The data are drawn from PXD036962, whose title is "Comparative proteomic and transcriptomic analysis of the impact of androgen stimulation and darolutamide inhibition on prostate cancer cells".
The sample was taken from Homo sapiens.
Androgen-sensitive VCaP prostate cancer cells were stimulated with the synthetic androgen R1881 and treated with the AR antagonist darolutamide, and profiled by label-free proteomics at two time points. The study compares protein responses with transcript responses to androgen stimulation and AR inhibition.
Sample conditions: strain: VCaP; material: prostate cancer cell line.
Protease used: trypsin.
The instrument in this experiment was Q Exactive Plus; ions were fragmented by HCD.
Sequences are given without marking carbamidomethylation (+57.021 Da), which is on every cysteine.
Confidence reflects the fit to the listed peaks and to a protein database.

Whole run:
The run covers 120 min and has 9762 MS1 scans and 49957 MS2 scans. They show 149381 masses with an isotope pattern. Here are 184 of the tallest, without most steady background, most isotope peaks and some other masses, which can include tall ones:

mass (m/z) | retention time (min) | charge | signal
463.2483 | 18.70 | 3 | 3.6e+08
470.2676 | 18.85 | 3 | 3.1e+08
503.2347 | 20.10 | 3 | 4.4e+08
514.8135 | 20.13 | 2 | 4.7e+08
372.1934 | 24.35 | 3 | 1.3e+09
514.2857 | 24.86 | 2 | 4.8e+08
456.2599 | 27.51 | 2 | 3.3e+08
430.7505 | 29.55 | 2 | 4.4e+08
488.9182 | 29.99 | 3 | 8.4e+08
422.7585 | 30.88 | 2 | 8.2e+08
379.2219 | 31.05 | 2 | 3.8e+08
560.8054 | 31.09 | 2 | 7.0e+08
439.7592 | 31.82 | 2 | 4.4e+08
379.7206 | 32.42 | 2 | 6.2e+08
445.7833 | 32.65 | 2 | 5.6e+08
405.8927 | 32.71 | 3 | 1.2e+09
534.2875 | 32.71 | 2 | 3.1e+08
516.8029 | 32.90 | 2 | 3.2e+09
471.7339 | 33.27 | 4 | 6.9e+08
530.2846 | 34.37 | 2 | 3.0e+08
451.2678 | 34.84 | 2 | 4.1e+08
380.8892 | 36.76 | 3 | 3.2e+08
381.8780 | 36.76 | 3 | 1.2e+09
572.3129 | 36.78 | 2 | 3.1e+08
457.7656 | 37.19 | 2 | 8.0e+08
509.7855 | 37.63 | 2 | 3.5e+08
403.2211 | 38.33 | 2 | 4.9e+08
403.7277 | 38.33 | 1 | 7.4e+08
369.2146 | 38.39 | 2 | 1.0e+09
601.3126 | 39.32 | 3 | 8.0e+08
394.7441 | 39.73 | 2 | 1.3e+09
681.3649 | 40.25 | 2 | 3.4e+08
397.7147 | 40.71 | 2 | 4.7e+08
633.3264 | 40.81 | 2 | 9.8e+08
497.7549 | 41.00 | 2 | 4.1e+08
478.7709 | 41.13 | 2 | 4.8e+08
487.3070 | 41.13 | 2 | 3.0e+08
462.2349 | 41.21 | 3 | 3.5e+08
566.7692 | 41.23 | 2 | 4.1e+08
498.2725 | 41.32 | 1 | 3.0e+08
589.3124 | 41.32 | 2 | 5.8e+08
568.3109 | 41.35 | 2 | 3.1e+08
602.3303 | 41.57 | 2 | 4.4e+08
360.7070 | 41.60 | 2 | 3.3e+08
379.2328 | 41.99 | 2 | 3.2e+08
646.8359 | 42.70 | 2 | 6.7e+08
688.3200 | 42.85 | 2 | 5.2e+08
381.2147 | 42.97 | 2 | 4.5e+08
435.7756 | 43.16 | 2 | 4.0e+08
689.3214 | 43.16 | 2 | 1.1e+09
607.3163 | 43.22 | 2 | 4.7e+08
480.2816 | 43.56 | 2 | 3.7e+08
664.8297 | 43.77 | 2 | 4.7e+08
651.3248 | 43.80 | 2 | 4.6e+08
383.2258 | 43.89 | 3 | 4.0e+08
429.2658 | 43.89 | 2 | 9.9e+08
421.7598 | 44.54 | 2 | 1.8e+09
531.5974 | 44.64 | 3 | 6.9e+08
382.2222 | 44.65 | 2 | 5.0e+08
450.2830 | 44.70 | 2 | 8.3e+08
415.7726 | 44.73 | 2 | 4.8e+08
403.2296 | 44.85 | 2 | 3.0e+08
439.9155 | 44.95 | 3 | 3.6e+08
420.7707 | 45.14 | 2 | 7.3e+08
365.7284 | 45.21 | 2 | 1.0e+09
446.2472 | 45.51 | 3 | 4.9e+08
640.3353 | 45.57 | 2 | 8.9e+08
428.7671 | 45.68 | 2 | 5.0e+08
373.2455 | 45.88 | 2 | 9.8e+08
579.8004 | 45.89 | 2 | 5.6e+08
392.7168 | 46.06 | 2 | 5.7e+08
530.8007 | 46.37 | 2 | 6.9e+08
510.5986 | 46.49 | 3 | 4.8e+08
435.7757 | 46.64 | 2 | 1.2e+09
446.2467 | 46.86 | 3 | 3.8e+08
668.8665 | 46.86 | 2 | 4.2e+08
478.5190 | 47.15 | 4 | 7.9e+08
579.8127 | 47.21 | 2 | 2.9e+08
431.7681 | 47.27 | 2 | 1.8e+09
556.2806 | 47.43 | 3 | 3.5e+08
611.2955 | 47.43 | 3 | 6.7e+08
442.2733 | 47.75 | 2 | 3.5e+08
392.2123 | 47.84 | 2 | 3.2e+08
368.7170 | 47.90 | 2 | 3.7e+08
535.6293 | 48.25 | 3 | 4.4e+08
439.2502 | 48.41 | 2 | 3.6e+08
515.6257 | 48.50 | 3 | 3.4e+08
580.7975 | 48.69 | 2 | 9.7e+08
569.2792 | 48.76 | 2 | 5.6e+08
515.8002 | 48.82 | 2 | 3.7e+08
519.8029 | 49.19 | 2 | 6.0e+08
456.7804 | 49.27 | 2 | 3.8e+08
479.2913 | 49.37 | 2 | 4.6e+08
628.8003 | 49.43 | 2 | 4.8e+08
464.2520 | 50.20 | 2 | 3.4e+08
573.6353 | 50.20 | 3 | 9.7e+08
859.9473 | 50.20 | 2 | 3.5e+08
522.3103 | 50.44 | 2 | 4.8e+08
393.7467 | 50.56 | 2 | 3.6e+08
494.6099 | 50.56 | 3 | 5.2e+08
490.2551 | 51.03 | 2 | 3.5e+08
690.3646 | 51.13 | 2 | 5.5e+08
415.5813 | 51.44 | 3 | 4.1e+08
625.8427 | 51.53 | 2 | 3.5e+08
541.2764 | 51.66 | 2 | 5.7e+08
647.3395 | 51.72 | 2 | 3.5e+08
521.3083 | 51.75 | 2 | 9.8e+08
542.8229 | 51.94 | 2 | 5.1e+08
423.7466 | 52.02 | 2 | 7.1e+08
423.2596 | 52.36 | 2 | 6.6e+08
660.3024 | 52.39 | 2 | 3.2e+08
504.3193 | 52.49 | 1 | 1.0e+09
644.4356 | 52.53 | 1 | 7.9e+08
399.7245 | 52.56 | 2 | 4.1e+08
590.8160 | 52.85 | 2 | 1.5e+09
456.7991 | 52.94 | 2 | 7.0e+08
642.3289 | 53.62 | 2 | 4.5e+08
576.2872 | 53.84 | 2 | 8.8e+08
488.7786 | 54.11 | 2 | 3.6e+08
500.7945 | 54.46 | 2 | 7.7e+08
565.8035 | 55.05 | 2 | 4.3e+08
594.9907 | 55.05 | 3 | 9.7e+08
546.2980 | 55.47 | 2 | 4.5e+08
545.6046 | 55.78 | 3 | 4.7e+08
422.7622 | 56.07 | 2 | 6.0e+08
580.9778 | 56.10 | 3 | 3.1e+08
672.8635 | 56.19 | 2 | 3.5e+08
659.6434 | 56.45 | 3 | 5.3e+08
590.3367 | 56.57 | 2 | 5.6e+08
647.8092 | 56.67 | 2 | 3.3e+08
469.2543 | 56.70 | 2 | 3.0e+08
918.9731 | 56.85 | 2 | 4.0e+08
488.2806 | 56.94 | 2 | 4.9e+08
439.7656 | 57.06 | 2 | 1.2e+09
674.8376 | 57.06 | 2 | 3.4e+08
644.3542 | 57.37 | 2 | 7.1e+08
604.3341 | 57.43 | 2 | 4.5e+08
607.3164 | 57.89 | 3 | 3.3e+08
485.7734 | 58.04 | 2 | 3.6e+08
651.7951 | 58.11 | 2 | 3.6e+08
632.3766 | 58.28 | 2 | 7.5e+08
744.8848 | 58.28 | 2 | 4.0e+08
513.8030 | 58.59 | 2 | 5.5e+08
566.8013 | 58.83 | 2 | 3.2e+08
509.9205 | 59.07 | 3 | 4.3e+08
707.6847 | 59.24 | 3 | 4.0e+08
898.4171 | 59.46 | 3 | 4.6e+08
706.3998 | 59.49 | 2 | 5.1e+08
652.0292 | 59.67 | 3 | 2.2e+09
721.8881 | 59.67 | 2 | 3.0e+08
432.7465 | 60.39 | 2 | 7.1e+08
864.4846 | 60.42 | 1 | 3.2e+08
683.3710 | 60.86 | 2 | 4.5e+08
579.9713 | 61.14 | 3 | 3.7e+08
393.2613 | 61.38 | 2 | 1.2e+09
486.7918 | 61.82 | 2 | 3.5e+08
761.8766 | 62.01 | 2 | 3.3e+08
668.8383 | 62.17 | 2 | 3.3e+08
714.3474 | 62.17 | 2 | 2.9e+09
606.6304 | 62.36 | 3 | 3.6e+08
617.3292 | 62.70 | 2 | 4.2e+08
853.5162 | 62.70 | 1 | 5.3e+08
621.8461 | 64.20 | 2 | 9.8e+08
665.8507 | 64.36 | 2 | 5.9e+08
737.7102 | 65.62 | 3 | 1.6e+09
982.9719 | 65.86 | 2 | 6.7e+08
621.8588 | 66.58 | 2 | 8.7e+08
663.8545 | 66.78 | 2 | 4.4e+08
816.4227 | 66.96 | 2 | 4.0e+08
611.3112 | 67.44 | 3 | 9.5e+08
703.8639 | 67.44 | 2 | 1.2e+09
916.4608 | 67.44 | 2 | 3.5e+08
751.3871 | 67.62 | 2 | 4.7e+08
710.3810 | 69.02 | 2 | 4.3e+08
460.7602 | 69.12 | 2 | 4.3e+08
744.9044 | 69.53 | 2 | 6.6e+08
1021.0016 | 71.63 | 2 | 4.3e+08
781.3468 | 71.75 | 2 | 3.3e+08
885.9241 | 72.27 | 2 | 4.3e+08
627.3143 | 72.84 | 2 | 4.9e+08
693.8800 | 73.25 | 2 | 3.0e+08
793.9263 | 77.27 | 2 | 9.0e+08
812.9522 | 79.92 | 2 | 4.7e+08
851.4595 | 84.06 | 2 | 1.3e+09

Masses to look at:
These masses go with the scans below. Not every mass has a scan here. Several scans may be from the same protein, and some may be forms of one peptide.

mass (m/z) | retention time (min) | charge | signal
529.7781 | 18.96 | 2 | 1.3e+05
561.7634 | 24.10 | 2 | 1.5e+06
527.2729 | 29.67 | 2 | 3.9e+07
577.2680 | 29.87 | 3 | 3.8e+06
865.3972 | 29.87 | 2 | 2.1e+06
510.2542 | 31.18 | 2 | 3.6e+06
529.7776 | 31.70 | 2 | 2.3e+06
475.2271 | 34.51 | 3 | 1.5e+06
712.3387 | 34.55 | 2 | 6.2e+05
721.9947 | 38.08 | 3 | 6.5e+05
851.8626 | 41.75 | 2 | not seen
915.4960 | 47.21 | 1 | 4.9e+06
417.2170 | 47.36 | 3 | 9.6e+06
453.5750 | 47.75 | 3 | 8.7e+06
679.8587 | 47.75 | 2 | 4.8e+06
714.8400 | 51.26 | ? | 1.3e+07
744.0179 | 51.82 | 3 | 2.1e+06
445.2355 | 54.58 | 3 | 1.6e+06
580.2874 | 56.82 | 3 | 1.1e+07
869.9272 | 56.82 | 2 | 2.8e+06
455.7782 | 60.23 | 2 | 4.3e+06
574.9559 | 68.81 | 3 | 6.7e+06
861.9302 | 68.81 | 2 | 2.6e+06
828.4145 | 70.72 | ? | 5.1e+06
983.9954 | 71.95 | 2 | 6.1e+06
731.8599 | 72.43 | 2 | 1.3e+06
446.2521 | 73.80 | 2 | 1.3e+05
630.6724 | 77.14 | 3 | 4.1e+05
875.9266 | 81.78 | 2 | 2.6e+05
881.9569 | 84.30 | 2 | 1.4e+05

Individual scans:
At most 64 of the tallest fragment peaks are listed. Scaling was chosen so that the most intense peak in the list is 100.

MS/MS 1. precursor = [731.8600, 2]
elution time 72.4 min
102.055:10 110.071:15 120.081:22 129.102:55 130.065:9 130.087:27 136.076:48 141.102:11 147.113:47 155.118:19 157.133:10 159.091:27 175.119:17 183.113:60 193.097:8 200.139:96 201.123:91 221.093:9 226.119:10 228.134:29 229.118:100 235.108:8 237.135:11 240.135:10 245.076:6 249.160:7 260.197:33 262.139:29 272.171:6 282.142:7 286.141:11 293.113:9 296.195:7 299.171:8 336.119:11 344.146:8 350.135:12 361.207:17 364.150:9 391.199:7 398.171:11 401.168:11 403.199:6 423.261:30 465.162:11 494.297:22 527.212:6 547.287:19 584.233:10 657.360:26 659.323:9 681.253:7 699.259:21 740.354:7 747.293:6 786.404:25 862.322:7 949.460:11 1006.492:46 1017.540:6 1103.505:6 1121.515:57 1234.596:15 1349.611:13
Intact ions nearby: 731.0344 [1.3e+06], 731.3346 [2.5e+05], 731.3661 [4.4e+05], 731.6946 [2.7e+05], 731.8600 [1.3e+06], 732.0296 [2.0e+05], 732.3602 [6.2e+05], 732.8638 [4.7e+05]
Sequence: LDIDGYEYAYLK
Posterior probability: 99%
Could also be: none close
Source protein: Nuclear receptor subfamily 2 group C member 2 (NR2C2, P49116)
What each peak is:
m/z 147.113: y1
m/z 260.197: y2
m/z 423.261: y3
m/z 494.297: y4
m/z 657.360: y5
m/z 786.404: y6
m/z 949.460: y7
m/z 1006.492: y8
m/z 1121.515: y9
m/z 1234.596: y10
m/z 229.118: b2
m/z 129.102: y1-H2O
m/z 130.087: y1-NH3
m/z 1103.505: y9-H2O
m/z 201.123: a2
m/z 193.097: GY-CO internal
m/z 221.093: GY internal
m/z 235.108: YA internal
m/z 286.141: IDG internal
m/z 293.113: YE internal
m/z 336.119: DGY internal
m/z 344.146: DID internal
m/z 350.135: GYE internal
m/z 364.150: EYA internal
m/z 398.171: YAY internal
m/z 401.168: DIDG internal
m/z 465.162: DGYE internal
m/z 527.212: YEYA internal
m/z 102.055: imm E
m/z 136.076: imm Y

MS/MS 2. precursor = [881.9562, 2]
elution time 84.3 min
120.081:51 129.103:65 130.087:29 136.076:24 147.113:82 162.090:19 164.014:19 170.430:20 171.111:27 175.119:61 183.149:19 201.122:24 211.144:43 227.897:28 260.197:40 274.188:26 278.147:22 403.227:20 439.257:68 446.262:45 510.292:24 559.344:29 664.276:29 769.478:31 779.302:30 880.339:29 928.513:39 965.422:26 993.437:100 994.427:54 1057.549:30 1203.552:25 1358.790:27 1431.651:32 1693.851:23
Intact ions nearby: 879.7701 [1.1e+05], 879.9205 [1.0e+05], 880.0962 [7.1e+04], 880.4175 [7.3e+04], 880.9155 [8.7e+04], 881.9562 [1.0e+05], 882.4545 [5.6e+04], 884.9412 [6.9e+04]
Sequence: RNDYDDTIPILDALK selected as M+1
Posterior probability: 99%
Could also be: none close
Source protein: Mucosa-associated lymphoid tissue lymphoma translocation protein 1 (MALT1, Q9UDY8)
What each peak is:
m/z 147.113: y1
m/z 260.197: y2
m/z 446.262: y4
m/z 559.344: y5
m/z 769.478: y7
m/z 664.276: b5
m/z 779.302: b6
m/z 880.339: b7
m/z 993.437: b8
m/z 1203.552: b10
m/z 1431.651: b12
m/z 129.103: y1-H2O
m/z 130.087: y1-NH3
m/z 183.149: IP-CO internal
m/z 211.144: IP internal
m/z 439.257: PILD internal
m/z 510.292: PILDA internal
m/z 136.076: imm Y

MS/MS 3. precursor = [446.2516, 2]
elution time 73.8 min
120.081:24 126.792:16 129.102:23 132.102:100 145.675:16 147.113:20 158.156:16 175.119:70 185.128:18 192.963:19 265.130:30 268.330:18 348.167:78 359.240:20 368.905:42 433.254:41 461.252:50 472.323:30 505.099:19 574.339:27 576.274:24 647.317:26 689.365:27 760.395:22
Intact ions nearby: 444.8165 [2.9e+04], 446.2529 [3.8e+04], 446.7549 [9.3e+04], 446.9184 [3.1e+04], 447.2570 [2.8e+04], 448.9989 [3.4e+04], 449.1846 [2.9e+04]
Sequence: ID(-18.01)HILDAL
Posterior probability: 85%
Could also be: none close
Source protein: Dolichyl-diphosphooligosaccharide--protein glycosyltransferase subunit 1 (RPN1, P04843)
What each peak is:
m/z 132.102: y1
m/z 348.167: b3
m/z 461.252: b4
m/z 574.339: b5
m/z 689.365: b6
m/z 760.395: b7
m/z 185.128: y2-H2O
m/z 433.254: a4

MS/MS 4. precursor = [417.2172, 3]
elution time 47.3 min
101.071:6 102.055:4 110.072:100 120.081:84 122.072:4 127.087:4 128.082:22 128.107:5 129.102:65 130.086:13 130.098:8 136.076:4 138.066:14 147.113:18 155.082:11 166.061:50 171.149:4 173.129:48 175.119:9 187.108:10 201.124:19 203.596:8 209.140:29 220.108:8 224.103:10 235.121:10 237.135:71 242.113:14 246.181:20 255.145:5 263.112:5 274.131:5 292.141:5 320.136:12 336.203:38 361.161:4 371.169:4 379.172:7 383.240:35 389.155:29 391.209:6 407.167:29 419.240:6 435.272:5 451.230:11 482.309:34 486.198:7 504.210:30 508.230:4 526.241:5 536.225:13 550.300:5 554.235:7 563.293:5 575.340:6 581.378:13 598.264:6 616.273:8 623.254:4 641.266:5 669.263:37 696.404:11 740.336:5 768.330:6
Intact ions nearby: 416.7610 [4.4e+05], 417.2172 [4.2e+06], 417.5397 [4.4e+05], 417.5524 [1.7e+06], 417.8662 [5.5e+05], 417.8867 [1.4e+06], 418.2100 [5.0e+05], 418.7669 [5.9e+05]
Sequence: (+27.99)-HPGSFDVVHVK
Posterior probability: 55%
Could also be: HPGS(+27.99)FDVVHVK 30%
Same sequence; the site is what is uncertain.
Source protein: Small ribosomal subunit protein eS4, X isoform (RPS4X, P62701) (or a close relative)
What each peak is for the leading candidate:
m/z 147.113: y1
m/z 246.181: y2
m/z 383.240: y3
m/z 482.309: y4
m/z 581.378: y5
m/z 696.404: y6
m/z 166.061: b1
m/z 263.112: b2
m/z 320.136: b3
m/z 407.167: b4
m/z 554.235: b5
m/z 669.263: b6
m/z 768.330: b7
m/z 129.102: y1-H2O
m/z 130.086: y1-NH3
m/z 389.155: b4-H2O
m/z 536.225: b5-H2O
m/z 138.066: a1
m/z 235.121: a2
m/z 292.141: a3
m/z 379.172: a4
m/z 526.241: a5
m/z 641.266: a6
m/z 740.336: a7
m/z 127.087: PG-CO internal
m/z 155.082: PG internal
m/z 209.140: VH-CO internal
m/z 224.103: PGS-H2O internal
m/z 237.135: VH internal
m/z 242.113: PGS internal
m/z 336.203: VVH internal
m/z 435.272: VVHV internal
m/z 451.230: DVVH internal
m/z 504.210: PGSFD internal
m/z 110.072: imm H
m/z 120.081: imm F

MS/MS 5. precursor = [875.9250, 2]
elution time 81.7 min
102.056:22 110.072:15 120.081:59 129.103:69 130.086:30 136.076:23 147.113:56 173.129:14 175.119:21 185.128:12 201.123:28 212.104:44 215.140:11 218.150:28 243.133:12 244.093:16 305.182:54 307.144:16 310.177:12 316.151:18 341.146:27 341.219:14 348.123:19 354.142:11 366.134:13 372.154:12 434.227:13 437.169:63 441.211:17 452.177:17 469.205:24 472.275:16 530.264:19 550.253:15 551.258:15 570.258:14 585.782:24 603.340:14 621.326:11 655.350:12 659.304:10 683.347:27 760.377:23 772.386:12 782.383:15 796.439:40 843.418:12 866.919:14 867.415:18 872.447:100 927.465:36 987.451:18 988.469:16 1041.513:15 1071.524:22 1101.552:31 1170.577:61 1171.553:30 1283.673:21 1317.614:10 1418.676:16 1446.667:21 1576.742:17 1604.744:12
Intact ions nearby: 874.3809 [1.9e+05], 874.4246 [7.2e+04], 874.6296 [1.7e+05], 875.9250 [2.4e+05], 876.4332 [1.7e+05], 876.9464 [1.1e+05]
Sequence: (+27.99)-RGEAQLLMNEFESAK
Posterior probability: 40%
Could also be: none close
Source protein: Peptidyl-prolyl cis-trans isomerase FKBP5 (FKBP5, Q13451), if the peptide is right
What each peak is:
m/z 147.113: y1
m/z 218.150: y2
m/z 305.182: y3
m/z 434.227: y4
m/z 570.258: b5
m/z 683.347: b6
m/z 796.439: b7
m/z 927.465: b8
m/z 1041.513: b9
m/z 1170.577: b10
m/z 585.782: b10++
m/z 1317.614: b11
m/z 659.304: b11++
m/z 1446.667: b12
m/z 1604.744: b14
m/z 129.103: y1-H2O
m/z 130.086: y1-NH3
m/z 201.123: y2-NH3
m/z 469.205: y8-H2O++
m/z 354.142: b3-NH3
m/z 655.350: a6
m/z 1418.676: a12
m/z 1576.742: a14
m/z 866.919: prec-H2O++
m/z 867.415: prec-NH3++
m/z 102.056: imm E
m/z 120.081: imm F

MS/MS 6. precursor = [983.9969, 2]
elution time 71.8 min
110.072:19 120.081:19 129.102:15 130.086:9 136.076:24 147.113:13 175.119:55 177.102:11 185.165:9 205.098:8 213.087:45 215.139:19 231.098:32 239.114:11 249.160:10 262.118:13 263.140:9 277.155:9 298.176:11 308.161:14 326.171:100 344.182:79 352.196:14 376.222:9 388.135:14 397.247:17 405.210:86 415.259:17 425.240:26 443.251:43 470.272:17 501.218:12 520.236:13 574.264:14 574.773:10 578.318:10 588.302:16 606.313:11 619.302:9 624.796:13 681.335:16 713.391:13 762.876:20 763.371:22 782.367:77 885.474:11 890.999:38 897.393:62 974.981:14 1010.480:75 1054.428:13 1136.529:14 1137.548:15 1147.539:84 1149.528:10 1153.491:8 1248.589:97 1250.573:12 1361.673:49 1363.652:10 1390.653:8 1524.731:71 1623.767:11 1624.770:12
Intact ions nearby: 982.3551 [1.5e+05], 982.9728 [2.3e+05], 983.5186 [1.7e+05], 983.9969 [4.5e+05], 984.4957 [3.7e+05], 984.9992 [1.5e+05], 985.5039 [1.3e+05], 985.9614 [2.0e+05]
Sequence: ETLVYLTHLDYVDTER
Posterior probability: 99%
Could also be: none close
Source protein: Exportin-1 (XPO1, O14980)
What each peak is:
m/z 175.119: y1
m/z 405.210: y3
m/z 520.236: y4
m/z 619.302: y5
m/z 782.367: y6
m/z 897.393: y7
m/z 1010.480: y8
m/z 1147.539: y9
m/z 1248.589: y10
m/z 624.796: y10++
m/z 1361.673: y11
m/z 681.335: y11++
m/z 1524.731: y12
m/z 762.876: y12++
m/z 231.098: b2
m/z 344.182: b3
m/z 443.251: b4
m/z 606.313: b5
m/z 213.087: b2-H2O
m/z 326.171: b3-H2O
m/z 425.240: b4-H2O
m/z 588.302: b5-H2O
m/z 415.259: a4
m/z 578.318: a5
m/z 974.981: prec-H2O++
m/z 215.139: TL internal
m/z 239.114: TH internal
m/z 249.160: YL-CO internal
m/z 263.140: VY internal
m/z 277.155: YL internal
m/z 352.196: LTH internal
m/z 376.222: LVY internal
m/z 110.072: imm H
m/z 136.076: imm Y
m/z 763.371: y12++ M+1

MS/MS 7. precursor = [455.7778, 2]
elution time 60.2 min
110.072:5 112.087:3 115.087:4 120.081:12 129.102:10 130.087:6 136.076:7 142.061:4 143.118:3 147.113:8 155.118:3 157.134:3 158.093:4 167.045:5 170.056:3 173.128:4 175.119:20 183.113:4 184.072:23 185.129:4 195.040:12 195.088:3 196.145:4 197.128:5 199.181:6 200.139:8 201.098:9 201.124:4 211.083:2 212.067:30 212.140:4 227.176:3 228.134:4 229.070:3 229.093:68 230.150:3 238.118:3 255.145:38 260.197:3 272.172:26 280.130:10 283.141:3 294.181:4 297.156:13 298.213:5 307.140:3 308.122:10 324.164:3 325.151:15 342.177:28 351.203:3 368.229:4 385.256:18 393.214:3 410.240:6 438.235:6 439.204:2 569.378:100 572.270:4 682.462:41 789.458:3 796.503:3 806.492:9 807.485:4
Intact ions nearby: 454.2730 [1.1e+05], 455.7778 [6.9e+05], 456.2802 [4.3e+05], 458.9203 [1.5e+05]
Sequence: NNLLALPR
Posterior probability: 99%
Could also be: none close
Source protein: Protein GREB1 (GREB1, Q4ZG55)
What each peak is:
m/z 175.119: y1
m/z 272.172: y2
m/z 385.256: y3
m/z 569.378: y5
m/z 682.462: y6
m/z 796.503: y7
m/z 229.093: b2
m/z 342.177: b3
m/z 158.093: y1-NH3
m/z 255.145: y2-NH3
m/z 368.229: y3-NH3
m/z 211.083: b2-H2O
m/z 212.067: b2-NH3
m/z 324.164: b3-H2O
m/z 325.151: b3-NH3
m/z 438.235: b4-NH3
m/z 201.098: a2
m/z 157.134: LA-CO internal
m/z 185.129: LA internal
m/z 199.181: LL-CO internal
m/z 200.139: NL-CO internal
m/z 227.176: LL internal
m/z 228.134: NL internal
m/z 298.213: LLA internal
m/z 112.087: imm R-NH3

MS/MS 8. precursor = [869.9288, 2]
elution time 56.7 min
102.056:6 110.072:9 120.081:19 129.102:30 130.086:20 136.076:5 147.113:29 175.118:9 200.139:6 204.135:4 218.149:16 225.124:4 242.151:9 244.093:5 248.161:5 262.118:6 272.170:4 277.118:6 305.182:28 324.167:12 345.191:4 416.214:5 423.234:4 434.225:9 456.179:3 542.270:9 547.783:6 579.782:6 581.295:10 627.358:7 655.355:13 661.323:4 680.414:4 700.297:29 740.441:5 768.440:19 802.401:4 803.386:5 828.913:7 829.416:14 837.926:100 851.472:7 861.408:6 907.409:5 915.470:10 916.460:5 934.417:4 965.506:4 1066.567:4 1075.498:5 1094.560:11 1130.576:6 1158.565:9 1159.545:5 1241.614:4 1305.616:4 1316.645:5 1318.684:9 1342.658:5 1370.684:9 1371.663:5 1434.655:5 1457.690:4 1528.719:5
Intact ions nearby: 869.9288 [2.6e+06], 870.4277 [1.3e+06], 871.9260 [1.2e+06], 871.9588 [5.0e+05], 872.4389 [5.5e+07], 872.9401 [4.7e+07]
Sequence: RGEAQLLM(+15.99)NEFESAK
Posterior probability: 99%
Could also be: none close
Source protein: Peptidyl-prolyl cis-trans isomerase FKBP5 (FKBP5, Q13451)
What each peak is:
m/z 147.113: y1
m/z 218.149: y2
m/z 305.182: y3
m/z 434.225: y4
m/z 581.295: y5
m/z 542.270: b5
m/z 655.355: b6
m/z 768.440: b7
m/z 915.470: b8
m/z 1158.565: b10
m/z 579.782: b10++
m/z 1305.616: b11
m/z 1434.655: b12
m/z 129.102: y1-H2O
m/z 130.086: y1-NH3
m/z 200.139: y2-H2O
m/z 416.214: y4-H2O
m/z 851.472: b8-CH4SO
m/z 1094.560: b10-CH4SO
m/z 627.358: a6
m/z 740.441: a7
m/z 837.926: prec-CH4SO++
m/z 861.408: prec-NH3++
m/z 102.056: imm E
m/z 120.081: imm F

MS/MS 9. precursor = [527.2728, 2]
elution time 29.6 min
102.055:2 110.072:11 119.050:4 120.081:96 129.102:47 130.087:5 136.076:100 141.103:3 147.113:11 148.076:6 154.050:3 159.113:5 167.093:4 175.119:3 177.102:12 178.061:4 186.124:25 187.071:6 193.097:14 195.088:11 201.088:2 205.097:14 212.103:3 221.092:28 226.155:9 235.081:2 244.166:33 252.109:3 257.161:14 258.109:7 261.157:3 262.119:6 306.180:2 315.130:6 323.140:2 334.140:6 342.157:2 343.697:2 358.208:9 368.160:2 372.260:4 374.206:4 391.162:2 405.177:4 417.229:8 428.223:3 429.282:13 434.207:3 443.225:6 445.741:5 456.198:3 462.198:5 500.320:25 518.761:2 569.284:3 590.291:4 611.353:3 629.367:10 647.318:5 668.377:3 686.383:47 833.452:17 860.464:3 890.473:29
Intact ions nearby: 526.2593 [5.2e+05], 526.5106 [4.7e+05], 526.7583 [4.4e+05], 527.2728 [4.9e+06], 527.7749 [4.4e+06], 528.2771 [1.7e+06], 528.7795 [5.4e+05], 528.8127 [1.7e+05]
Sequence: YGFGEAGKPK
Posterior probability: 99%
Could also be: none close
Source protein: Peptidyl-prolyl cis-trans isomerase FKBP5 (FKBP5, Q13451)
What each peak is:
m/z 147.113: y1
m/z 244.166: y2
m/z 372.260: y3
m/z 429.282: y4
m/z 500.320: y5
m/z 629.367: y6
m/z 686.383: y7
m/z 343.697: y7++
m/z 833.452: y8
m/z 417.229: y8++
m/z 890.473: y9
m/z 445.741: y9++
m/z 221.092: b2
m/z 368.160: b3
m/z 129.102: y1-H2O
m/z 130.087: y1-NH3
m/z 226.155: y2-H2O
m/z 611.353: y6-H2O
m/z 306.180: y6-H2O++
m/z 668.377: y7-H2O
m/z 193.097: a2
m/z 518.761: prec-NH3++
m/z 177.102: GF-CO internal
m/z 186.124: GK internal
m/z 187.071: GE internal
m/z 201.088: EA internal
m/z 205.097: GF internal
m/z 257.161: AGK internal
m/z 258.109: GEA internal
m/z 262.119: GFG internal
m/z 315.130: GEAG internal
m/z 334.140: FGE internal
m/z 391.162: GFGE internal
m/z 405.177: FGEA internal
m/z 102.055: imm E
m/z 120.081: imm F
m/z 136.076: imm Y
Another precursor seems to contribute: GHFNIQPNK (2+, m/z 527.78): b2 195.088, y2 261.157, b3 342.157, y3 358.208, b4 456.198, b5 569.284, y7 860.464

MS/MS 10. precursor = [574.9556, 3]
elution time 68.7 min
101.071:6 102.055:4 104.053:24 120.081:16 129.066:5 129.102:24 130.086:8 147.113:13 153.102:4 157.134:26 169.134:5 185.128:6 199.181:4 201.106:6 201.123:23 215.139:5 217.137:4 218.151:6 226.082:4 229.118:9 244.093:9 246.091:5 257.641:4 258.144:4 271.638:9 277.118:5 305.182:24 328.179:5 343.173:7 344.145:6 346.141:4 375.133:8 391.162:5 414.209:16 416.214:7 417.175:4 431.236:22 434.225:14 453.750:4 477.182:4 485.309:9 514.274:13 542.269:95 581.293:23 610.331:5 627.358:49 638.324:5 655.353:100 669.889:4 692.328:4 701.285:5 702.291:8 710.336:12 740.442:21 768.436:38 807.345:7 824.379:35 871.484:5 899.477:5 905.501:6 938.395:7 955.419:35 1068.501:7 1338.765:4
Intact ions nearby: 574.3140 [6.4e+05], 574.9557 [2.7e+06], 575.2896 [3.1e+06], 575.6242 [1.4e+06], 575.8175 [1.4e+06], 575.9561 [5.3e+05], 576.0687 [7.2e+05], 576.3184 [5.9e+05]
Compared with scan 8, the neutral mass is about 16.00 Da lighter. Recurring here: that scan's b5, b6, b7, y1, y2, y3, y4 and y5. Moved by the same mass: scan 8's b8 to 899.477.
Sequence: RGEAQLLMNEFESAK
Posterior probability: 99%
Could also be: none close
Source protein: Peptidyl-prolyl cis-trans isomerase FKBP5 (FKBP5, Q13451)
What each peak is:
m/z 147.113: y1
m/z 218.151: y2
m/z 305.182: y3
m/z 434.225: y4
m/z 581.293: y5
m/z 710.336: y6
m/z 824.379: y7
m/z 955.419: y8
m/z 1068.501: y9
m/z 343.173: b3
m/z 414.209: b4
m/z 542.269: b5
m/z 271.638: b5++
m/z 655.353: b6
m/z 328.179: b6++
m/z 768.436: b7
m/z 899.477: b8
m/z 129.102: y1-H2O
m/z 130.086: y1-NH3
m/z 201.123: y2-NH3
m/z 416.214: y4-H2O
m/z 692.328: y6-H2O
m/z 807.345: y7-NH3
m/z 938.395: y8-NH3
m/z 638.324: b6-NH3
m/z 514.274: a5
m/z 627.358: a6
m/z 740.442: a7
m/z 871.484: a8
m/z 226.082: NE-H2O internal
m/z 244.093: NE internal
m/z 246.091: MN internal
m/z 277.118: EF internal
m/z 375.133: MNE internal
m/z 391.162: NEF internal
m/z 101.071: imm Q
m/z 102.055: imm E
m/z 104.053: imm M
m/z 120.081: imm F

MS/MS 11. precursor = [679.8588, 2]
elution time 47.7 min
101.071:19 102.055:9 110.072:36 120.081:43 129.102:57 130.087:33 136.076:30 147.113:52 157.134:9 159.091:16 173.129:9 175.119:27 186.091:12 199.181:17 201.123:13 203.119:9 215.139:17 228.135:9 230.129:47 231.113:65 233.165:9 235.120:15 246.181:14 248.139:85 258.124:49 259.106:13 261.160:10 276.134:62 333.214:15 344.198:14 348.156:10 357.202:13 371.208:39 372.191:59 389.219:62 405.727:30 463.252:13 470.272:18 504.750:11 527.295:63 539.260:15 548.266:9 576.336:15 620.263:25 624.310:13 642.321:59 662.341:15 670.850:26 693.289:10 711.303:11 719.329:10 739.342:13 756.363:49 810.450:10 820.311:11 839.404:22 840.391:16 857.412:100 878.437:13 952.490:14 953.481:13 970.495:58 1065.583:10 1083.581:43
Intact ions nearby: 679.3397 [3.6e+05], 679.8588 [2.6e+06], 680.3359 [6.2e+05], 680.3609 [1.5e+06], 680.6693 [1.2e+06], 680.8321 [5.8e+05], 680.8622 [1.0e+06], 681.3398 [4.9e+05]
Sequence: QFLLTNN(+0.98)GHSVK
Posterior probability: 99%
Could also be: none close
Source protein: Carbonic anhydrase 12 (CA12, O43570)
What each peak is:
m/z 147.113: y1
m/z 246.181: y2
m/z 333.214: y3
m/z 470.272: y4
m/z 527.295: y5
m/z 642.321: y6
m/z 756.363: y7
m/z 857.412: y8
m/z 970.495: y9
m/z 1083.581: y10
m/z 276.134: b2
m/z 389.219: b3
m/z 129.102: y1-H2O
m/z 130.087: y1-NH3
m/z 624.310: y6-H2O
m/z 739.342: y7-NH3
m/z 839.404: y8-H2O
m/z 840.391: y8-NH3
m/z 952.490: y9-H2O
m/z 258.124: b2-H2O
m/z 259.106: b2-NH3
m/z 371.208: b3-H2O
m/z 372.191: b3-NH3
m/z 504.750: b9-H2O++
m/z 548.266: b10-H2O++
m/z 101.071: a1
m/z 248.139: a2
m/z 670.850: prec-H2O++
m/z 215.139: LT internal
m/z 233.165: FL-CO internal
m/z 261.160: FL internal
m/z 110.072: imm H
m/z 120.081: imm F

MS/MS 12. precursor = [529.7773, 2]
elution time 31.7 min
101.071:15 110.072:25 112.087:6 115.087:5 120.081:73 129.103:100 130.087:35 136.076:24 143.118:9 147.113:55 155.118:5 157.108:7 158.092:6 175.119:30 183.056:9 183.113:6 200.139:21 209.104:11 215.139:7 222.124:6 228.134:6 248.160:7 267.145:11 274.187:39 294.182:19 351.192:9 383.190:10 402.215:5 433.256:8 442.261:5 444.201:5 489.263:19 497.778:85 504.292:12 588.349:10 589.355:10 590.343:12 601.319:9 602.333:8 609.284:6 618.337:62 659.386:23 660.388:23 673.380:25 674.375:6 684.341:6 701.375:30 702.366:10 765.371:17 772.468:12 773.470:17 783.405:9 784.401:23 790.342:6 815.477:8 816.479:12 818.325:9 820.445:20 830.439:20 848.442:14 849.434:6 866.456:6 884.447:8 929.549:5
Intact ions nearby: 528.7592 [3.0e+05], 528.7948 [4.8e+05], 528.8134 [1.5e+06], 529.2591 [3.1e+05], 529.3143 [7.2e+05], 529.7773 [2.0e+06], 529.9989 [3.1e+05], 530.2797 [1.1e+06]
Sequence: RIYANM(+15.99)FK
Posterior probability: 99%
Could also be: none close
Source protein: Peptidyl-prolyl cis-trans isomerase FKBP5 (FKBP5, Q13451)
What each peak is:
m/z 147.113: y1
m/z 294.182: y2
m/z 433.256: b3
m/z 504.292: b4
m/z 618.337: b5
m/z 765.371: b6
m/z 383.190: b6++
m/z 129.103: y1-H2O
m/z 130.087: y1-NH3
m/z 701.375: b6-CH4SO
m/z 848.442: b7-CH4SO
m/z 590.343: a5
m/z 497.778: prec-CH4SO++
m/z 112.087: imm R-NH3
m/z 120.081: imm F
m/z 136.076: imm Y

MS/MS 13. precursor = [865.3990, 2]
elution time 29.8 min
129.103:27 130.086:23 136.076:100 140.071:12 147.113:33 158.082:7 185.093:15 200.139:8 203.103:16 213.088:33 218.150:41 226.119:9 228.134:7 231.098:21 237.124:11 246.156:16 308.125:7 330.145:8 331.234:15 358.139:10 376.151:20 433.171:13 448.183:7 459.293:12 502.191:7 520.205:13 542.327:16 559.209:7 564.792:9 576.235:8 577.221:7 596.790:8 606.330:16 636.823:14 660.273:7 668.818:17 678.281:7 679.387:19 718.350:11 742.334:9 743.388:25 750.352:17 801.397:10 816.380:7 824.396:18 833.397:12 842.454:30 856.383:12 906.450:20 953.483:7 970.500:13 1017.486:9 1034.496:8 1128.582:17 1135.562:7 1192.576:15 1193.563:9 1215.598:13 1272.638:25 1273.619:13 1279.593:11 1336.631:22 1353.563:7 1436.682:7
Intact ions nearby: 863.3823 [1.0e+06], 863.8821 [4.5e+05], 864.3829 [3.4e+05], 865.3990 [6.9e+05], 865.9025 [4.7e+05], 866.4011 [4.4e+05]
Sequence: ETYGSGTQYHM(+15.99)QLAK
Posterior probability: 99%
Could also be: none close
Source protein: Vacuolar protein-sorting-associated protein 36 (VPS36, Q86VN1)
What each peak is:
m/z 147.113: y1
m/z 218.150: y2
m/z 331.234: y3
m/z 459.293: y4
m/z 606.330: y5
m/z 743.388: y6
m/z 906.450: y7
m/z 1135.562: y9
m/z 1192.576: y10
m/z 596.790: y10++
m/z 1336.631: y12
m/z 668.818: y12++
m/z 750.352: y13++
m/z 231.098: b2
m/z 129.103: y1-H2O
m/z 130.086: y1-NH3
m/z 200.139: y2-H2O
m/z 542.327: y5-CH4SO
m/z 679.387: y6-CH4SO
m/z 842.454: y7-CH4SO
m/z 1017.486: y8-NH3
m/z 1128.582: y10-CH4SO
m/z 564.792: y10-CH4SO++
m/z 1272.638: y12-CH4SO
m/z 636.823: y12-CH4SO++
m/z 718.350: y13-CH4SO++
m/z 213.088: b2-H2O
m/z 376.151: b3-H2O
m/z 433.171: b4-H2O
m/z 520.205: b5-H2O
m/z 577.221: b6-H2O
m/z 203.103: a2
m/z 833.397: prec-CH4SO++
m/z 856.383: prec-H2O++
m/z 308.125: YGS internal
m/z 136.076: imm Y

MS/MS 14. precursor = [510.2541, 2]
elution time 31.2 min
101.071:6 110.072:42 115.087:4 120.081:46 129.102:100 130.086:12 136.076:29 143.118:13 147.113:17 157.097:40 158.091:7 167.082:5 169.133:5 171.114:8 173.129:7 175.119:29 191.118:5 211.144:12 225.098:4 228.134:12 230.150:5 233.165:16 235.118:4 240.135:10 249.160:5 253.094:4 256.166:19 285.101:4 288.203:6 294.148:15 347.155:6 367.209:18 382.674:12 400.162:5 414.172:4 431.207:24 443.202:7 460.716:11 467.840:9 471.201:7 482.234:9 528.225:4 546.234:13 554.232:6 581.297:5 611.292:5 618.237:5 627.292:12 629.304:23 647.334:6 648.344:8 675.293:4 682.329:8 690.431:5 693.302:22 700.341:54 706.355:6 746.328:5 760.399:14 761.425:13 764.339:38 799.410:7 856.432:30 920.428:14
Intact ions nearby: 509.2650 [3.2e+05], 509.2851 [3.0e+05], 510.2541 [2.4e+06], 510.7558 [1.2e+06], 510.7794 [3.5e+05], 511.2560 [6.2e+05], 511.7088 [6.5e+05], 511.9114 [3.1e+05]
Sequence: VGVAFDHM(+15.99)K
Posterior probability: 99%
Could also be: none close
Source protein: Zinc phosphodiesterase ELAC protein 2 (ELAC2, Q9BQ52)
What each peak is:
m/z 147.113: y1
m/z 294.148: y2
m/z 431.207: y3
m/z 546.234: y4
m/z 693.302: y5
m/z 347.155: y5++
m/z 764.339: y6
m/z 382.674: y6++
m/z 920.428: y8
m/z 460.716: y8++
m/z 157.097: b2
m/z 256.166: b3
m/z 130.086: y1-NH3
m/z 230.150: y2-CH4SO
m/z 367.209: y3-CH4SO
m/z 482.234: y4-CH4SO
m/z 528.225: y4-H2O
m/z 629.304: y5-CH4SO
m/z 675.293: y5-H2O
m/z 700.341: y6-CH4SO
m/z 746.328: y6-H2O
m/z 799.410: y7-CH4SO
m/z 856.432: y8-CH4SO
m/z 129.102: a2
m/z 143.118: VA-CO internal
m/z 171.114: VA internal
m/z 225.098: DH-CO internal
m/z 228.134: GVA internal
m/z 253.094: DH internal
m/z 285.101: HM(+15.99) internal
m/z 400.162: FDH internal
m/z 471.201: AFDH internal
m/z 110.072: imm H
m/z 120.081: imm F

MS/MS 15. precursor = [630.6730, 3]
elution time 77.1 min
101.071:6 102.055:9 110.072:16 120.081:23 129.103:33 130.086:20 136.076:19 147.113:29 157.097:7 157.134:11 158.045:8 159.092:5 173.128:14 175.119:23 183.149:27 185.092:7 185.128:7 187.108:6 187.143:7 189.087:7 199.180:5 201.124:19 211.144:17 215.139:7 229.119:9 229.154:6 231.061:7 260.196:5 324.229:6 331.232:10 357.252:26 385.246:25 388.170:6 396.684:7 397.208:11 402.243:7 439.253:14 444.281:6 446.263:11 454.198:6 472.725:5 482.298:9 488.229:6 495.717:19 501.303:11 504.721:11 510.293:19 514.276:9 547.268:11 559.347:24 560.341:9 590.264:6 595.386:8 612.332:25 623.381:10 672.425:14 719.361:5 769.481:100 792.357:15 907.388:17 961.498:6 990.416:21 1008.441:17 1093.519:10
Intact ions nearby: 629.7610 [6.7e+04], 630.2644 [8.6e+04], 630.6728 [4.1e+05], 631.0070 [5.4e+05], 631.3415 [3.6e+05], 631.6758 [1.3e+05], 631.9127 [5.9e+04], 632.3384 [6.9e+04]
Sequence: KRNDYDDTIPILDALK
Posterior probability: 99%
Could also be: none close
Source protein: Mucosa-associated lymphoid tissue lymphoma translocation protein 1 (MALT1, Q9UDY8)
What each peak is:
m/z 147.113: y1
m/z 260.196: y2
m/z 331.232: y3
m/z 446.263: y4
m/z 559.347: y5
m/z 672.425: y6
m/z 769.481: y7
m/z 385.246: y7++
m/z 514.276: b4
m/z 792.357: b6
m/z 396.684: b6++
m/z 907.388: b7
m/z 454.198: b7++
m/z 1008.441: b8
m/z 504.721: b8++
m/z 129.103: y1-H2O
m/z 130.086: y1-NH3
m/z 388.170: b6-NH3++
m/z 990.416: b8-H2O
m/z 495.717: b8-H2O++
m/z 157.134: AL-CO internal
m/z 183.149: IP-CO internal
m/z 185.128: AL internal
m/z 187.143: TI-CO internal
m/z 201.124: LD-CO internal
m/z 211.144: IP internal
m/z 215.139: TI internal
m/z 229.119: LD internal
m/z 231.061: DD internal
m/z 324.229: IPI internal
m/z 439.253: PILD internal
m/z 510.293: PILDA internal
m/z 136.076: imm Y

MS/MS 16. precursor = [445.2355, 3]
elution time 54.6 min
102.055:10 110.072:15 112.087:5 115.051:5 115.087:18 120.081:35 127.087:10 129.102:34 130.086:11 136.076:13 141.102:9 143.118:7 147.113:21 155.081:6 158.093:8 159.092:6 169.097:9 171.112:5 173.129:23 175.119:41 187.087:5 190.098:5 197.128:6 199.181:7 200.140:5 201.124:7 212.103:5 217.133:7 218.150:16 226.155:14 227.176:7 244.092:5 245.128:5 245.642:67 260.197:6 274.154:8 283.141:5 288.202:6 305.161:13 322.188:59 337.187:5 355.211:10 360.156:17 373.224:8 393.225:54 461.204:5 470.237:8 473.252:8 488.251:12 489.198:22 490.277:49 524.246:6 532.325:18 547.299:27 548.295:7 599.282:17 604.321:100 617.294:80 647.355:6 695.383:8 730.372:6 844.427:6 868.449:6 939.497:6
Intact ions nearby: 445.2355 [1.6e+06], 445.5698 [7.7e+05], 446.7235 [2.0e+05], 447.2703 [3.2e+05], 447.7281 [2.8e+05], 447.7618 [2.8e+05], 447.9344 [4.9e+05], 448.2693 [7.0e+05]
Sequence: KPFDEIGGPAFR
Posterior probability: 99%
Could also be: none close
Source protein: Mitogen-activated protein kinase kinase kinase 7 (MAP3K7, O43318)
What each peak is:
m/z 175.119: y1
m/z 322.188: y2
m/z 393.225: y3
m/z 490.277: y4
m/z 245.642: y4++
m/z 547.299: y5
m/z 274.154: y5++
m/z 604.321: y6
m/z 226.155: b2
m/z 373.224: b3
m/z 488.251: b4
m/z 617.294: b5
m/z 730.372: b6
m/z 844.427: b8
m/z 158.093: y1-NH3
m/z 305.161: y2-NH3
m/z 473.252: y4-NH3
m/z 355.211: b3-H2O
m/z 470.237: b4-H2O
m/z 599.282: b5-H2O
m/z 115.051: GG internal
m/z 127.087: GP-CO internal
m/z 141.102: PA-CO internal
m/z 143.118: IG-CO internal
m/z 155.081: GP internal
m/z 169.097: PA internal
m/z 171.112: IG internal
m/z 212.103: GGP internal
m/z 217.133: PF-CO internal
m/z 245.128: PF internal
m/z 283.141: GGPA internal
m/z 360.156: PFD internal
m/z 489.198: PFDE internal
m/z 102.055: imm E
m/z 112.087: imm R-NH3
m/z 120.081: imm F

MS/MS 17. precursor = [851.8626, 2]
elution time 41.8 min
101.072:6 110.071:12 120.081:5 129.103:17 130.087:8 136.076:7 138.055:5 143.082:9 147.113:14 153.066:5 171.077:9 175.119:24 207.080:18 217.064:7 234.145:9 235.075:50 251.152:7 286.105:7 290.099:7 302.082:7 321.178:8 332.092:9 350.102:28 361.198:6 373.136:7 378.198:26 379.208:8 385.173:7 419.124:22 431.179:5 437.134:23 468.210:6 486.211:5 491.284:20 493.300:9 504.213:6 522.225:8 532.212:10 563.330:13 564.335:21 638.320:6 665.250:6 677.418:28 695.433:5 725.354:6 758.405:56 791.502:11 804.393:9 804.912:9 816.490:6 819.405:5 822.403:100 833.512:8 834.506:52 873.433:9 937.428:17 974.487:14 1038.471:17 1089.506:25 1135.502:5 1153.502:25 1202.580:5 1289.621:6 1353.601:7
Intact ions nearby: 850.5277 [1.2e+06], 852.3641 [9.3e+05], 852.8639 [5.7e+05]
Sequence: M(+15.99)SDSLDTDPSM(+15.99)LGSSK
Posterior probability: 99%
Could also be: none close
Source protein: Ras-related protein Rab-3B (RAB3B, P20337)
What each peak is:
m/z 147.113: y1
m/z 234.145: y2
m/z 321.178: y3
m/z 378.198: y4
m/z 491.284: y5
m/z 638.320: y6
m/z 725.354: y7
m/z 822.403: y8
m/z 937.428: y9
m/z 1038.471: y10
m/z 1153.502: y11
m/z 235.075: b2
m/z 350.102: b3
m/z 437.134: b4
m/z 665.250: b6
m/z 129.103: y1-H2O
m/z 130.087: y1-NH3
m/z 758.405: y8-CH4SO
m/z 804.393: y8-H2O
m/z 873.433: y9-CH4SO
m/z 974.487: y10-CH4SO
m/z 1089.506: y11-CH4SO
m/z 1135.502: y11-H2O
m/z 1289.621: y13-CH4SO
m/z 171.077: b2-CH4SO
m/z 217.064: b2-H2O
m/z 286.105: b3-CH4SO
m/z 332.092: b3-H2O
m/z 373.136: b4-CH4SO
m/z 419.124: b4-H2O
m/z 532.212: b5-H2O
m/z 207.080: a2
m/z 290.099: SDS internal
m/z 431.179: DSLD internal

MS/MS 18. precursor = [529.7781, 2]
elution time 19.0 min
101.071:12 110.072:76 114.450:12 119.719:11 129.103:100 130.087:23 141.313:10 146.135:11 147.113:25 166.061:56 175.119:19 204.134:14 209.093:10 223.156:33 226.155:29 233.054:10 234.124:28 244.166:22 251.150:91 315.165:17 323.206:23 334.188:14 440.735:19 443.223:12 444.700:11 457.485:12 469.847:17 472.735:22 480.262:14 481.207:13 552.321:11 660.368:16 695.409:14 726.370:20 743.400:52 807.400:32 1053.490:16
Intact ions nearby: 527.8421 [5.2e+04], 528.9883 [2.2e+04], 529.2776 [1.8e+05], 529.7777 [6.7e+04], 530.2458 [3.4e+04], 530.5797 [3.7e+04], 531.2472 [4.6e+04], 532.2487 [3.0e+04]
Sequence: LHM(+15.99)SLQQGK selected as M+1
Posterior probability: 90%
Could also be: none close
Source protein: BAR/IMD domain-containing adapter protein 2 (BAIAP2, Q9UQB8)
What each peak is:
m/z 147.113: y1
m/z 204.134: y2
m/z 660.368: y6
m/z 807.400: y7
m/z 472.735: y8++
m/z 251.150: b2
m/z 129.103: y1-H2O
m/z 130.087: y1-NH3
m/z 315.165: y3-NH3
m/z 443.223: y4-NH3
m/z 743.400: y7-CH4SO
m/z 440.735: y8-CH4SO++
m/z 334.188: b3-CH4SO
m/z 223.156: a2
m/z 101.071: imm Q
m/z 110.072: imm H

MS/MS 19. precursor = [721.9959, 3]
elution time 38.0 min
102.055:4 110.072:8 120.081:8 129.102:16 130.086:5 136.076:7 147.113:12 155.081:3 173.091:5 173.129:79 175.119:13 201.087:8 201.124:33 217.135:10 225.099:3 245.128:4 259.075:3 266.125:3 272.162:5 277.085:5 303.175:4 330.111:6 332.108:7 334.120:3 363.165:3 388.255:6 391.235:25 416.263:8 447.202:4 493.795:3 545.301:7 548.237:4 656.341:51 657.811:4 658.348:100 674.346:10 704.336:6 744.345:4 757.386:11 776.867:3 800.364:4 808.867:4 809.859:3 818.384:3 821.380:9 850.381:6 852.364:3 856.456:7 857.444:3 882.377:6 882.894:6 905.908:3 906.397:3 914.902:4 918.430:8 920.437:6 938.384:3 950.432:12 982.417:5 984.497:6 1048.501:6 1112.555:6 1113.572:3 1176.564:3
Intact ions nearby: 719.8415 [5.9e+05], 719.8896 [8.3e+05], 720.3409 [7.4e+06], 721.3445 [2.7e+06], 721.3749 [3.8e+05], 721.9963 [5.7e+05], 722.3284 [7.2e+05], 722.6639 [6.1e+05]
Sequence: SLAEM(+15.99)ESSHQQVM(+15.99)EELQR
Posterior probability: 99%
Could also be: none close
Source protein: TRIO and F-actin-binding protein (TRIOBP, Q9H2D6)
What each peak is:
m/z 175.119: y1
m/z 303.175: y2
m/z 416.263: y3
m/z 545.301: y4
m/z 674.346: y5
m/z 821.380: y6
m/z 920.437: y7
m/z 1048.501: y8
m/z 1176.564: y9
m/z 744.345: y12++
m/z 808.867: y13++
m/z 882.377: y14++
m/z 982.417: y16++
m/z 201.124: b2
m/z 272.162: b3
m/z 548.237: b5
m/z 656.341: y5-H2O
m/z 757.386: y6-CH4SO
m/z 776.867: y13-CH4SO++
m/z 800.364: y13-NH3++
m/z 850.381: y14-CH4SO++
m/z 938.384: y15-NH3++
m/z 950.432: y16-CH4SO++
m/z 173.129: a2
m/z 173.091: AE-CO internal
m/z 201.087: AE internal
m/z 225.099: SH internal
m/z 259.075: EM(+15.99)-H2O internal
m/z 266.125: HQ internal
m/z 277.085: EM(+15.99) internal
m/z 102.055: imm E
m/z 110.072: imm H

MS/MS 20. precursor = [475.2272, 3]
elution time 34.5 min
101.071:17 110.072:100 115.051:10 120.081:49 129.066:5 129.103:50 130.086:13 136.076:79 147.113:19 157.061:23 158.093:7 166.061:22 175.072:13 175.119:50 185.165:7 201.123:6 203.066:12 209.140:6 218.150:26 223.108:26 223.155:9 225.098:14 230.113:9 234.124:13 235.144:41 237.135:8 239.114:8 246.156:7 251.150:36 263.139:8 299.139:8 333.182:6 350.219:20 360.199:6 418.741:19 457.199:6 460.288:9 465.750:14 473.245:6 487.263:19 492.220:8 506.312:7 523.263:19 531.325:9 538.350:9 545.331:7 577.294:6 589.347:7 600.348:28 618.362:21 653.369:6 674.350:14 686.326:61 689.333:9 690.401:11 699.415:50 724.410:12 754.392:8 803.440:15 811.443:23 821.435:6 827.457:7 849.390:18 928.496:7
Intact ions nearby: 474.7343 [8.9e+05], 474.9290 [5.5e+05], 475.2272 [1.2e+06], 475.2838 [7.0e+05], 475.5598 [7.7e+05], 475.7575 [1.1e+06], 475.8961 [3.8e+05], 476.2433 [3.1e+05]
Sequence: SDTQTHTM(+15.99)FLAR
Posterior probability: 90%
Could also be: none close
Source protein: Protein mono-ADP-ribosyltransferase PARP12 (PARP12, Q9H0J9)
What each peak is:
m/z 175.119: y1
m/z 246.156: y2
m/z 506.312: y4
m/z 754.392: y6
m/z 203.066: b2
m/z 158.093: y1-NH3
m/z 589.347: y5-CH4SO
m/z 827.457: y7-CH4SO
m/z 928.496: y8-CH4SO
m/z 175.072: a2
m/z 101.071: imm Q
m/z 110.072: imm H
m/z 120.081: imm F
Another precursor seems to contribute: FGQSAALTR (2+, m/z 475.76): y4 460.288, y5 531.325, y6 618.362, y8 803.440

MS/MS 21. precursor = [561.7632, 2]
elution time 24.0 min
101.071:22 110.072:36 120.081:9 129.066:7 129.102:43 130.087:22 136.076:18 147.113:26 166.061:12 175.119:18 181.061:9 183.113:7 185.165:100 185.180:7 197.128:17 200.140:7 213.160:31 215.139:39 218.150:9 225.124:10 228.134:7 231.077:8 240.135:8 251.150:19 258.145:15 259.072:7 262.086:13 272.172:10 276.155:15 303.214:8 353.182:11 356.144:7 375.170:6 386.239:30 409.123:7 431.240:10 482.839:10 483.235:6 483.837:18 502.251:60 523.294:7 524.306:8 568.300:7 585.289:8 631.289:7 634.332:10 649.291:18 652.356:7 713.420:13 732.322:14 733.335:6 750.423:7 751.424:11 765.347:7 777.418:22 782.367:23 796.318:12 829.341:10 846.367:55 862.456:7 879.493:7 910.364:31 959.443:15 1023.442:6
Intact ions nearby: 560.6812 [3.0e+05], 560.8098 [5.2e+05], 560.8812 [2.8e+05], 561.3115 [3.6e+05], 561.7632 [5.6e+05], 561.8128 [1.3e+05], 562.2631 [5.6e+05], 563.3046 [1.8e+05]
Sequence: VLNM(+15.99)M(+15.99)PEEK
Posterior probability: 99%
Could also be: none close
Source protein: Tudor-interacting repair regulator protein (NUDT16L1, Q9BRJ7)
What each peak is:
m/z 147.113: y1
m/z 276.155: y2
m/z 502.251: y4
m/z 649.291: y5
m/z 796.318: y6
m/z 910.364: y7
m/z 1023.442: y8
m/z 213.160: b2
m/z 129.102: y1-H2O
m/z 130.087: y1-NH3
m/z 258.145: y2-H2O
m/z 585.289: y5-CH4SO
m/z 732.322: y6-CH4SO
m/z 846.367: y7-CH4SO
m/z 185.165: a2
m/z 356.144: PEE internal
m/z 375.170: LNM(+15.99) internal
m/z 409.123: NM(+15.99)M(+15.99) internal

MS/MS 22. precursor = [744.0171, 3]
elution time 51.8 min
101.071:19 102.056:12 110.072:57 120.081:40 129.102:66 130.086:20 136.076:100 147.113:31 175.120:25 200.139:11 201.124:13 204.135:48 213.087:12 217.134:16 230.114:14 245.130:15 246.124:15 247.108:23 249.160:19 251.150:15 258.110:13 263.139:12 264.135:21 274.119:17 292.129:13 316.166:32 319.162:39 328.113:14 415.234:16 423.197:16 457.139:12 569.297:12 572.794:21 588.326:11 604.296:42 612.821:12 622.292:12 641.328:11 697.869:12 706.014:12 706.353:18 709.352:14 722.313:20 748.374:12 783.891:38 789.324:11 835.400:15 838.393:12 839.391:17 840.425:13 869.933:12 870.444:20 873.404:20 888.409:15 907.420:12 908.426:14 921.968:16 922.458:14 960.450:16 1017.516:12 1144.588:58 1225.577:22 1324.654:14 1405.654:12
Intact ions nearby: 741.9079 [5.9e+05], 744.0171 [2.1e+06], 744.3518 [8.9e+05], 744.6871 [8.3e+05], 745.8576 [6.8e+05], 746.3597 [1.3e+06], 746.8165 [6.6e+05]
Sequence: QESM(+15.99)PFAVVGSDKEYQVN(+0.98)GK
Posterior probability: 90%
Could also be: none close
Source protein: Neuronal-specific septin-3 (SEPTIN3, Q9UH03)
What each peak is:
m/z 147.113: y1
m/z 204.135: y2
m/z 319.162: y3
m/z 709.352: y6
m/z 838.393: y7
m/z 1225.577: y11
m/z 1324.654: y12
m/z 869.933: y16++
m/z 258.110: b2
m/z 129.102: y1-H2O
m/z 130.086: y1-NH3
m/z 328.113: b3-NH3
m/z 789.324: b7-H2O
m/z 101.071: a1
m/z 230.114: a2
m/z 316.166: PFA internal
m/z 415.234: PFAV internal
m/z 102.056: imm E
m/z 120.081: imm F
m/z 136.076: imm Y

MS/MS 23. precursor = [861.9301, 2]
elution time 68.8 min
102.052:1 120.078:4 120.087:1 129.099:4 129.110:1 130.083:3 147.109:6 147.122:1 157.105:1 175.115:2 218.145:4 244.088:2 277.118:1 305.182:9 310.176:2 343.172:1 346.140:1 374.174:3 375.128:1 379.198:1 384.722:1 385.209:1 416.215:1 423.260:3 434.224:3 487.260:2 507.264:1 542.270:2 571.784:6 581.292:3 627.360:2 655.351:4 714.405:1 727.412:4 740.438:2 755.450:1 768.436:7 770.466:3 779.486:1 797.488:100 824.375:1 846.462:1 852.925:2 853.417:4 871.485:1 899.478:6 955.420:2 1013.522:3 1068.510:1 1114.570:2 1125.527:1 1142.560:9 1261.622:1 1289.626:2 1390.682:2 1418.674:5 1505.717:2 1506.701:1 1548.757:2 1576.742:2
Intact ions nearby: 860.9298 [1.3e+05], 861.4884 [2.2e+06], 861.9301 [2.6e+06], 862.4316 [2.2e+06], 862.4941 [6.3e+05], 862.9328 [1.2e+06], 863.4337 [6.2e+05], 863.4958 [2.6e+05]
The same neutral mass as scan 10, at another charge and at about the same time. Shared peaks include that scan's b7, b8, y3, y4, y5, y7, y8 and y9.
Sequence: RGEAQLLMNEFESAK
Posterior probability: 99%
Could also be: none close
Source protein: Peptidyl-prolyl cis-trans isomerase FKBP5 (FKBP5, Q13451)
What each peak is:
m/z 305.182: y3
m/z 434.224: y4
m/z 581.292: y5
m/z 824.375: y7
m/z 955.420: y8
m/z 1068.510: y9
m/z 343.172: b3
m/z 542.270: b5
m/z 655.351: b6
m/z 768.436: b7
m/z 384.722: b7++
m/z 899.478: b8
m/z 1013.522: b9
m/z 507.264: b9++
m/z 1142.560: b10
m/z 571.784: b10++
m/z 1289.626: b11
m/z 1418.674: b12
m/z 1505.717: b13
m/z 1576.742: b14
m/z 416.215: y4-H2O
m/z 1125.527: b10-NH3
m/z 627.360: a6
m/z 740.438: a7
m/z 871.485: a8
m/z 1114.570: a10
m/z 1390.682: a12
m/z 1548.757: a14
m/z 852.925: prec-H2O++
m/z 853.417: prec-NH3++

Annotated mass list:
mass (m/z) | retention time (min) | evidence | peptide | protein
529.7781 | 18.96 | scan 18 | LHM(+15.99)SLQQGK selected as M+1 | BAIAP2
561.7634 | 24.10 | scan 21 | VLNM(+15.99)M(+15.99)PEEK | NUDT16L1
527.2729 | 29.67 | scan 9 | YGFGEAGKPK | FKBP5
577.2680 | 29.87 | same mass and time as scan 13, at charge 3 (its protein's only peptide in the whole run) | ETYGSGTQYHM(+15.99)QLAK | VPS36 (rests on one peptide)
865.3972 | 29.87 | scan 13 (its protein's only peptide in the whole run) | ETYGSGTQYHM(+15.99)QLAK | VPS36 (rests on one peptide)
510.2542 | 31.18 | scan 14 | VGVAFDHM(+15.99)K | ELAC2
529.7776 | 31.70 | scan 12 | RIYANM(+15.99)FK | FKBP5
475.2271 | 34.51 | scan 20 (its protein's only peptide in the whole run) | SDTQTHTM(+15.99)FLAR | PARP12 (rests on one peptide)
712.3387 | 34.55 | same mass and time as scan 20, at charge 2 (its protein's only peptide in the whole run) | SDTQTHTM(+15.99)FLAR | PARP12 (rests on one peptide)
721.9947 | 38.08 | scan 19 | SLAEM(+15.99)ESSHQQVM(+15.99)EELQR | TRIOBP
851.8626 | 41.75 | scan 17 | M(+15.99)SDSLDTDPSM(+15.99)LGSSK | RAB3B
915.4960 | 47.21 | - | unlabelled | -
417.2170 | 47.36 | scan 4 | (+27.99)-HPGSFDVVHVK (site uncertain) | RPS4X (or a close relative)
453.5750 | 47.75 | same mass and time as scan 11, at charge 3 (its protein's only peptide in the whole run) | QFLLTNN(+0.98)GHSVK | CA12 (rests on one peptide)
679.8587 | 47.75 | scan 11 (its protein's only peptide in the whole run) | QFLLTNN(+0.98)GHSVK | CA12 (rests on one peptide)
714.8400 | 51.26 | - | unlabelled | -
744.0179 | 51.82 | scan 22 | QESM(+15.99)PFAVVGSDKEYQVN(+0.98)GK | SEPTIN3
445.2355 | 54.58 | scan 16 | KPFDEIGGPAFR | MAP3K7
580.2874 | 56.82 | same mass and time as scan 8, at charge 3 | RGEAQLLM(+15.99)NEFESAK | FKBP5
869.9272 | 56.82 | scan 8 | RGEAQLLM(+15.99)NEFESAK | FKBP5
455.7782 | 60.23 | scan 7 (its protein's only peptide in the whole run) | NNLLALPR | GREB1 (rests on one peptide)
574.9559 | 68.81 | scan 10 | RGEAQLLMNEFESAK | FKBP5
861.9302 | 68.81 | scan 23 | RGEAQLLMNEFESAK | FKBP5
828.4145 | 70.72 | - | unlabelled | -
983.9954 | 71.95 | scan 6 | ETLVYLTHLDYVDTER | XPO1
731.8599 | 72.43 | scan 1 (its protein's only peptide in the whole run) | LDIDGYEYAYLK | NR2C2 (rests on one peptide)
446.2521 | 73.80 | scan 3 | ID(-18.01)HILDAL | RPN1
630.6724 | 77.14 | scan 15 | KRNDYDDTIPILDALK | MALT1
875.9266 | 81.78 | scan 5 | (+27.99)-RGEAQLLMNEFESAK (only a guess) | FKBP5, if the peptide is right
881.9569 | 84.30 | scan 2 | RNDYDDTIPILDALK selected as M+1 | MALT1

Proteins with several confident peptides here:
- Scans 2 and 15: 2 peptides of Mucosa-associated lymphoid tissue lymphoma translocation protein 1 (MALT1, Q9UDY8). These scans cover residues 466-481 of its 824 residues.
- Scans 8, 9, 10, 12 and 23: 3 peptides of Peptidyl-prolyl cis-trans isomerase FKBP5 (FKBP5, Q13451). These scans cover residues 223-232, 357-371 and 407-414 of its 457 residues. Scan 5 may belong here too.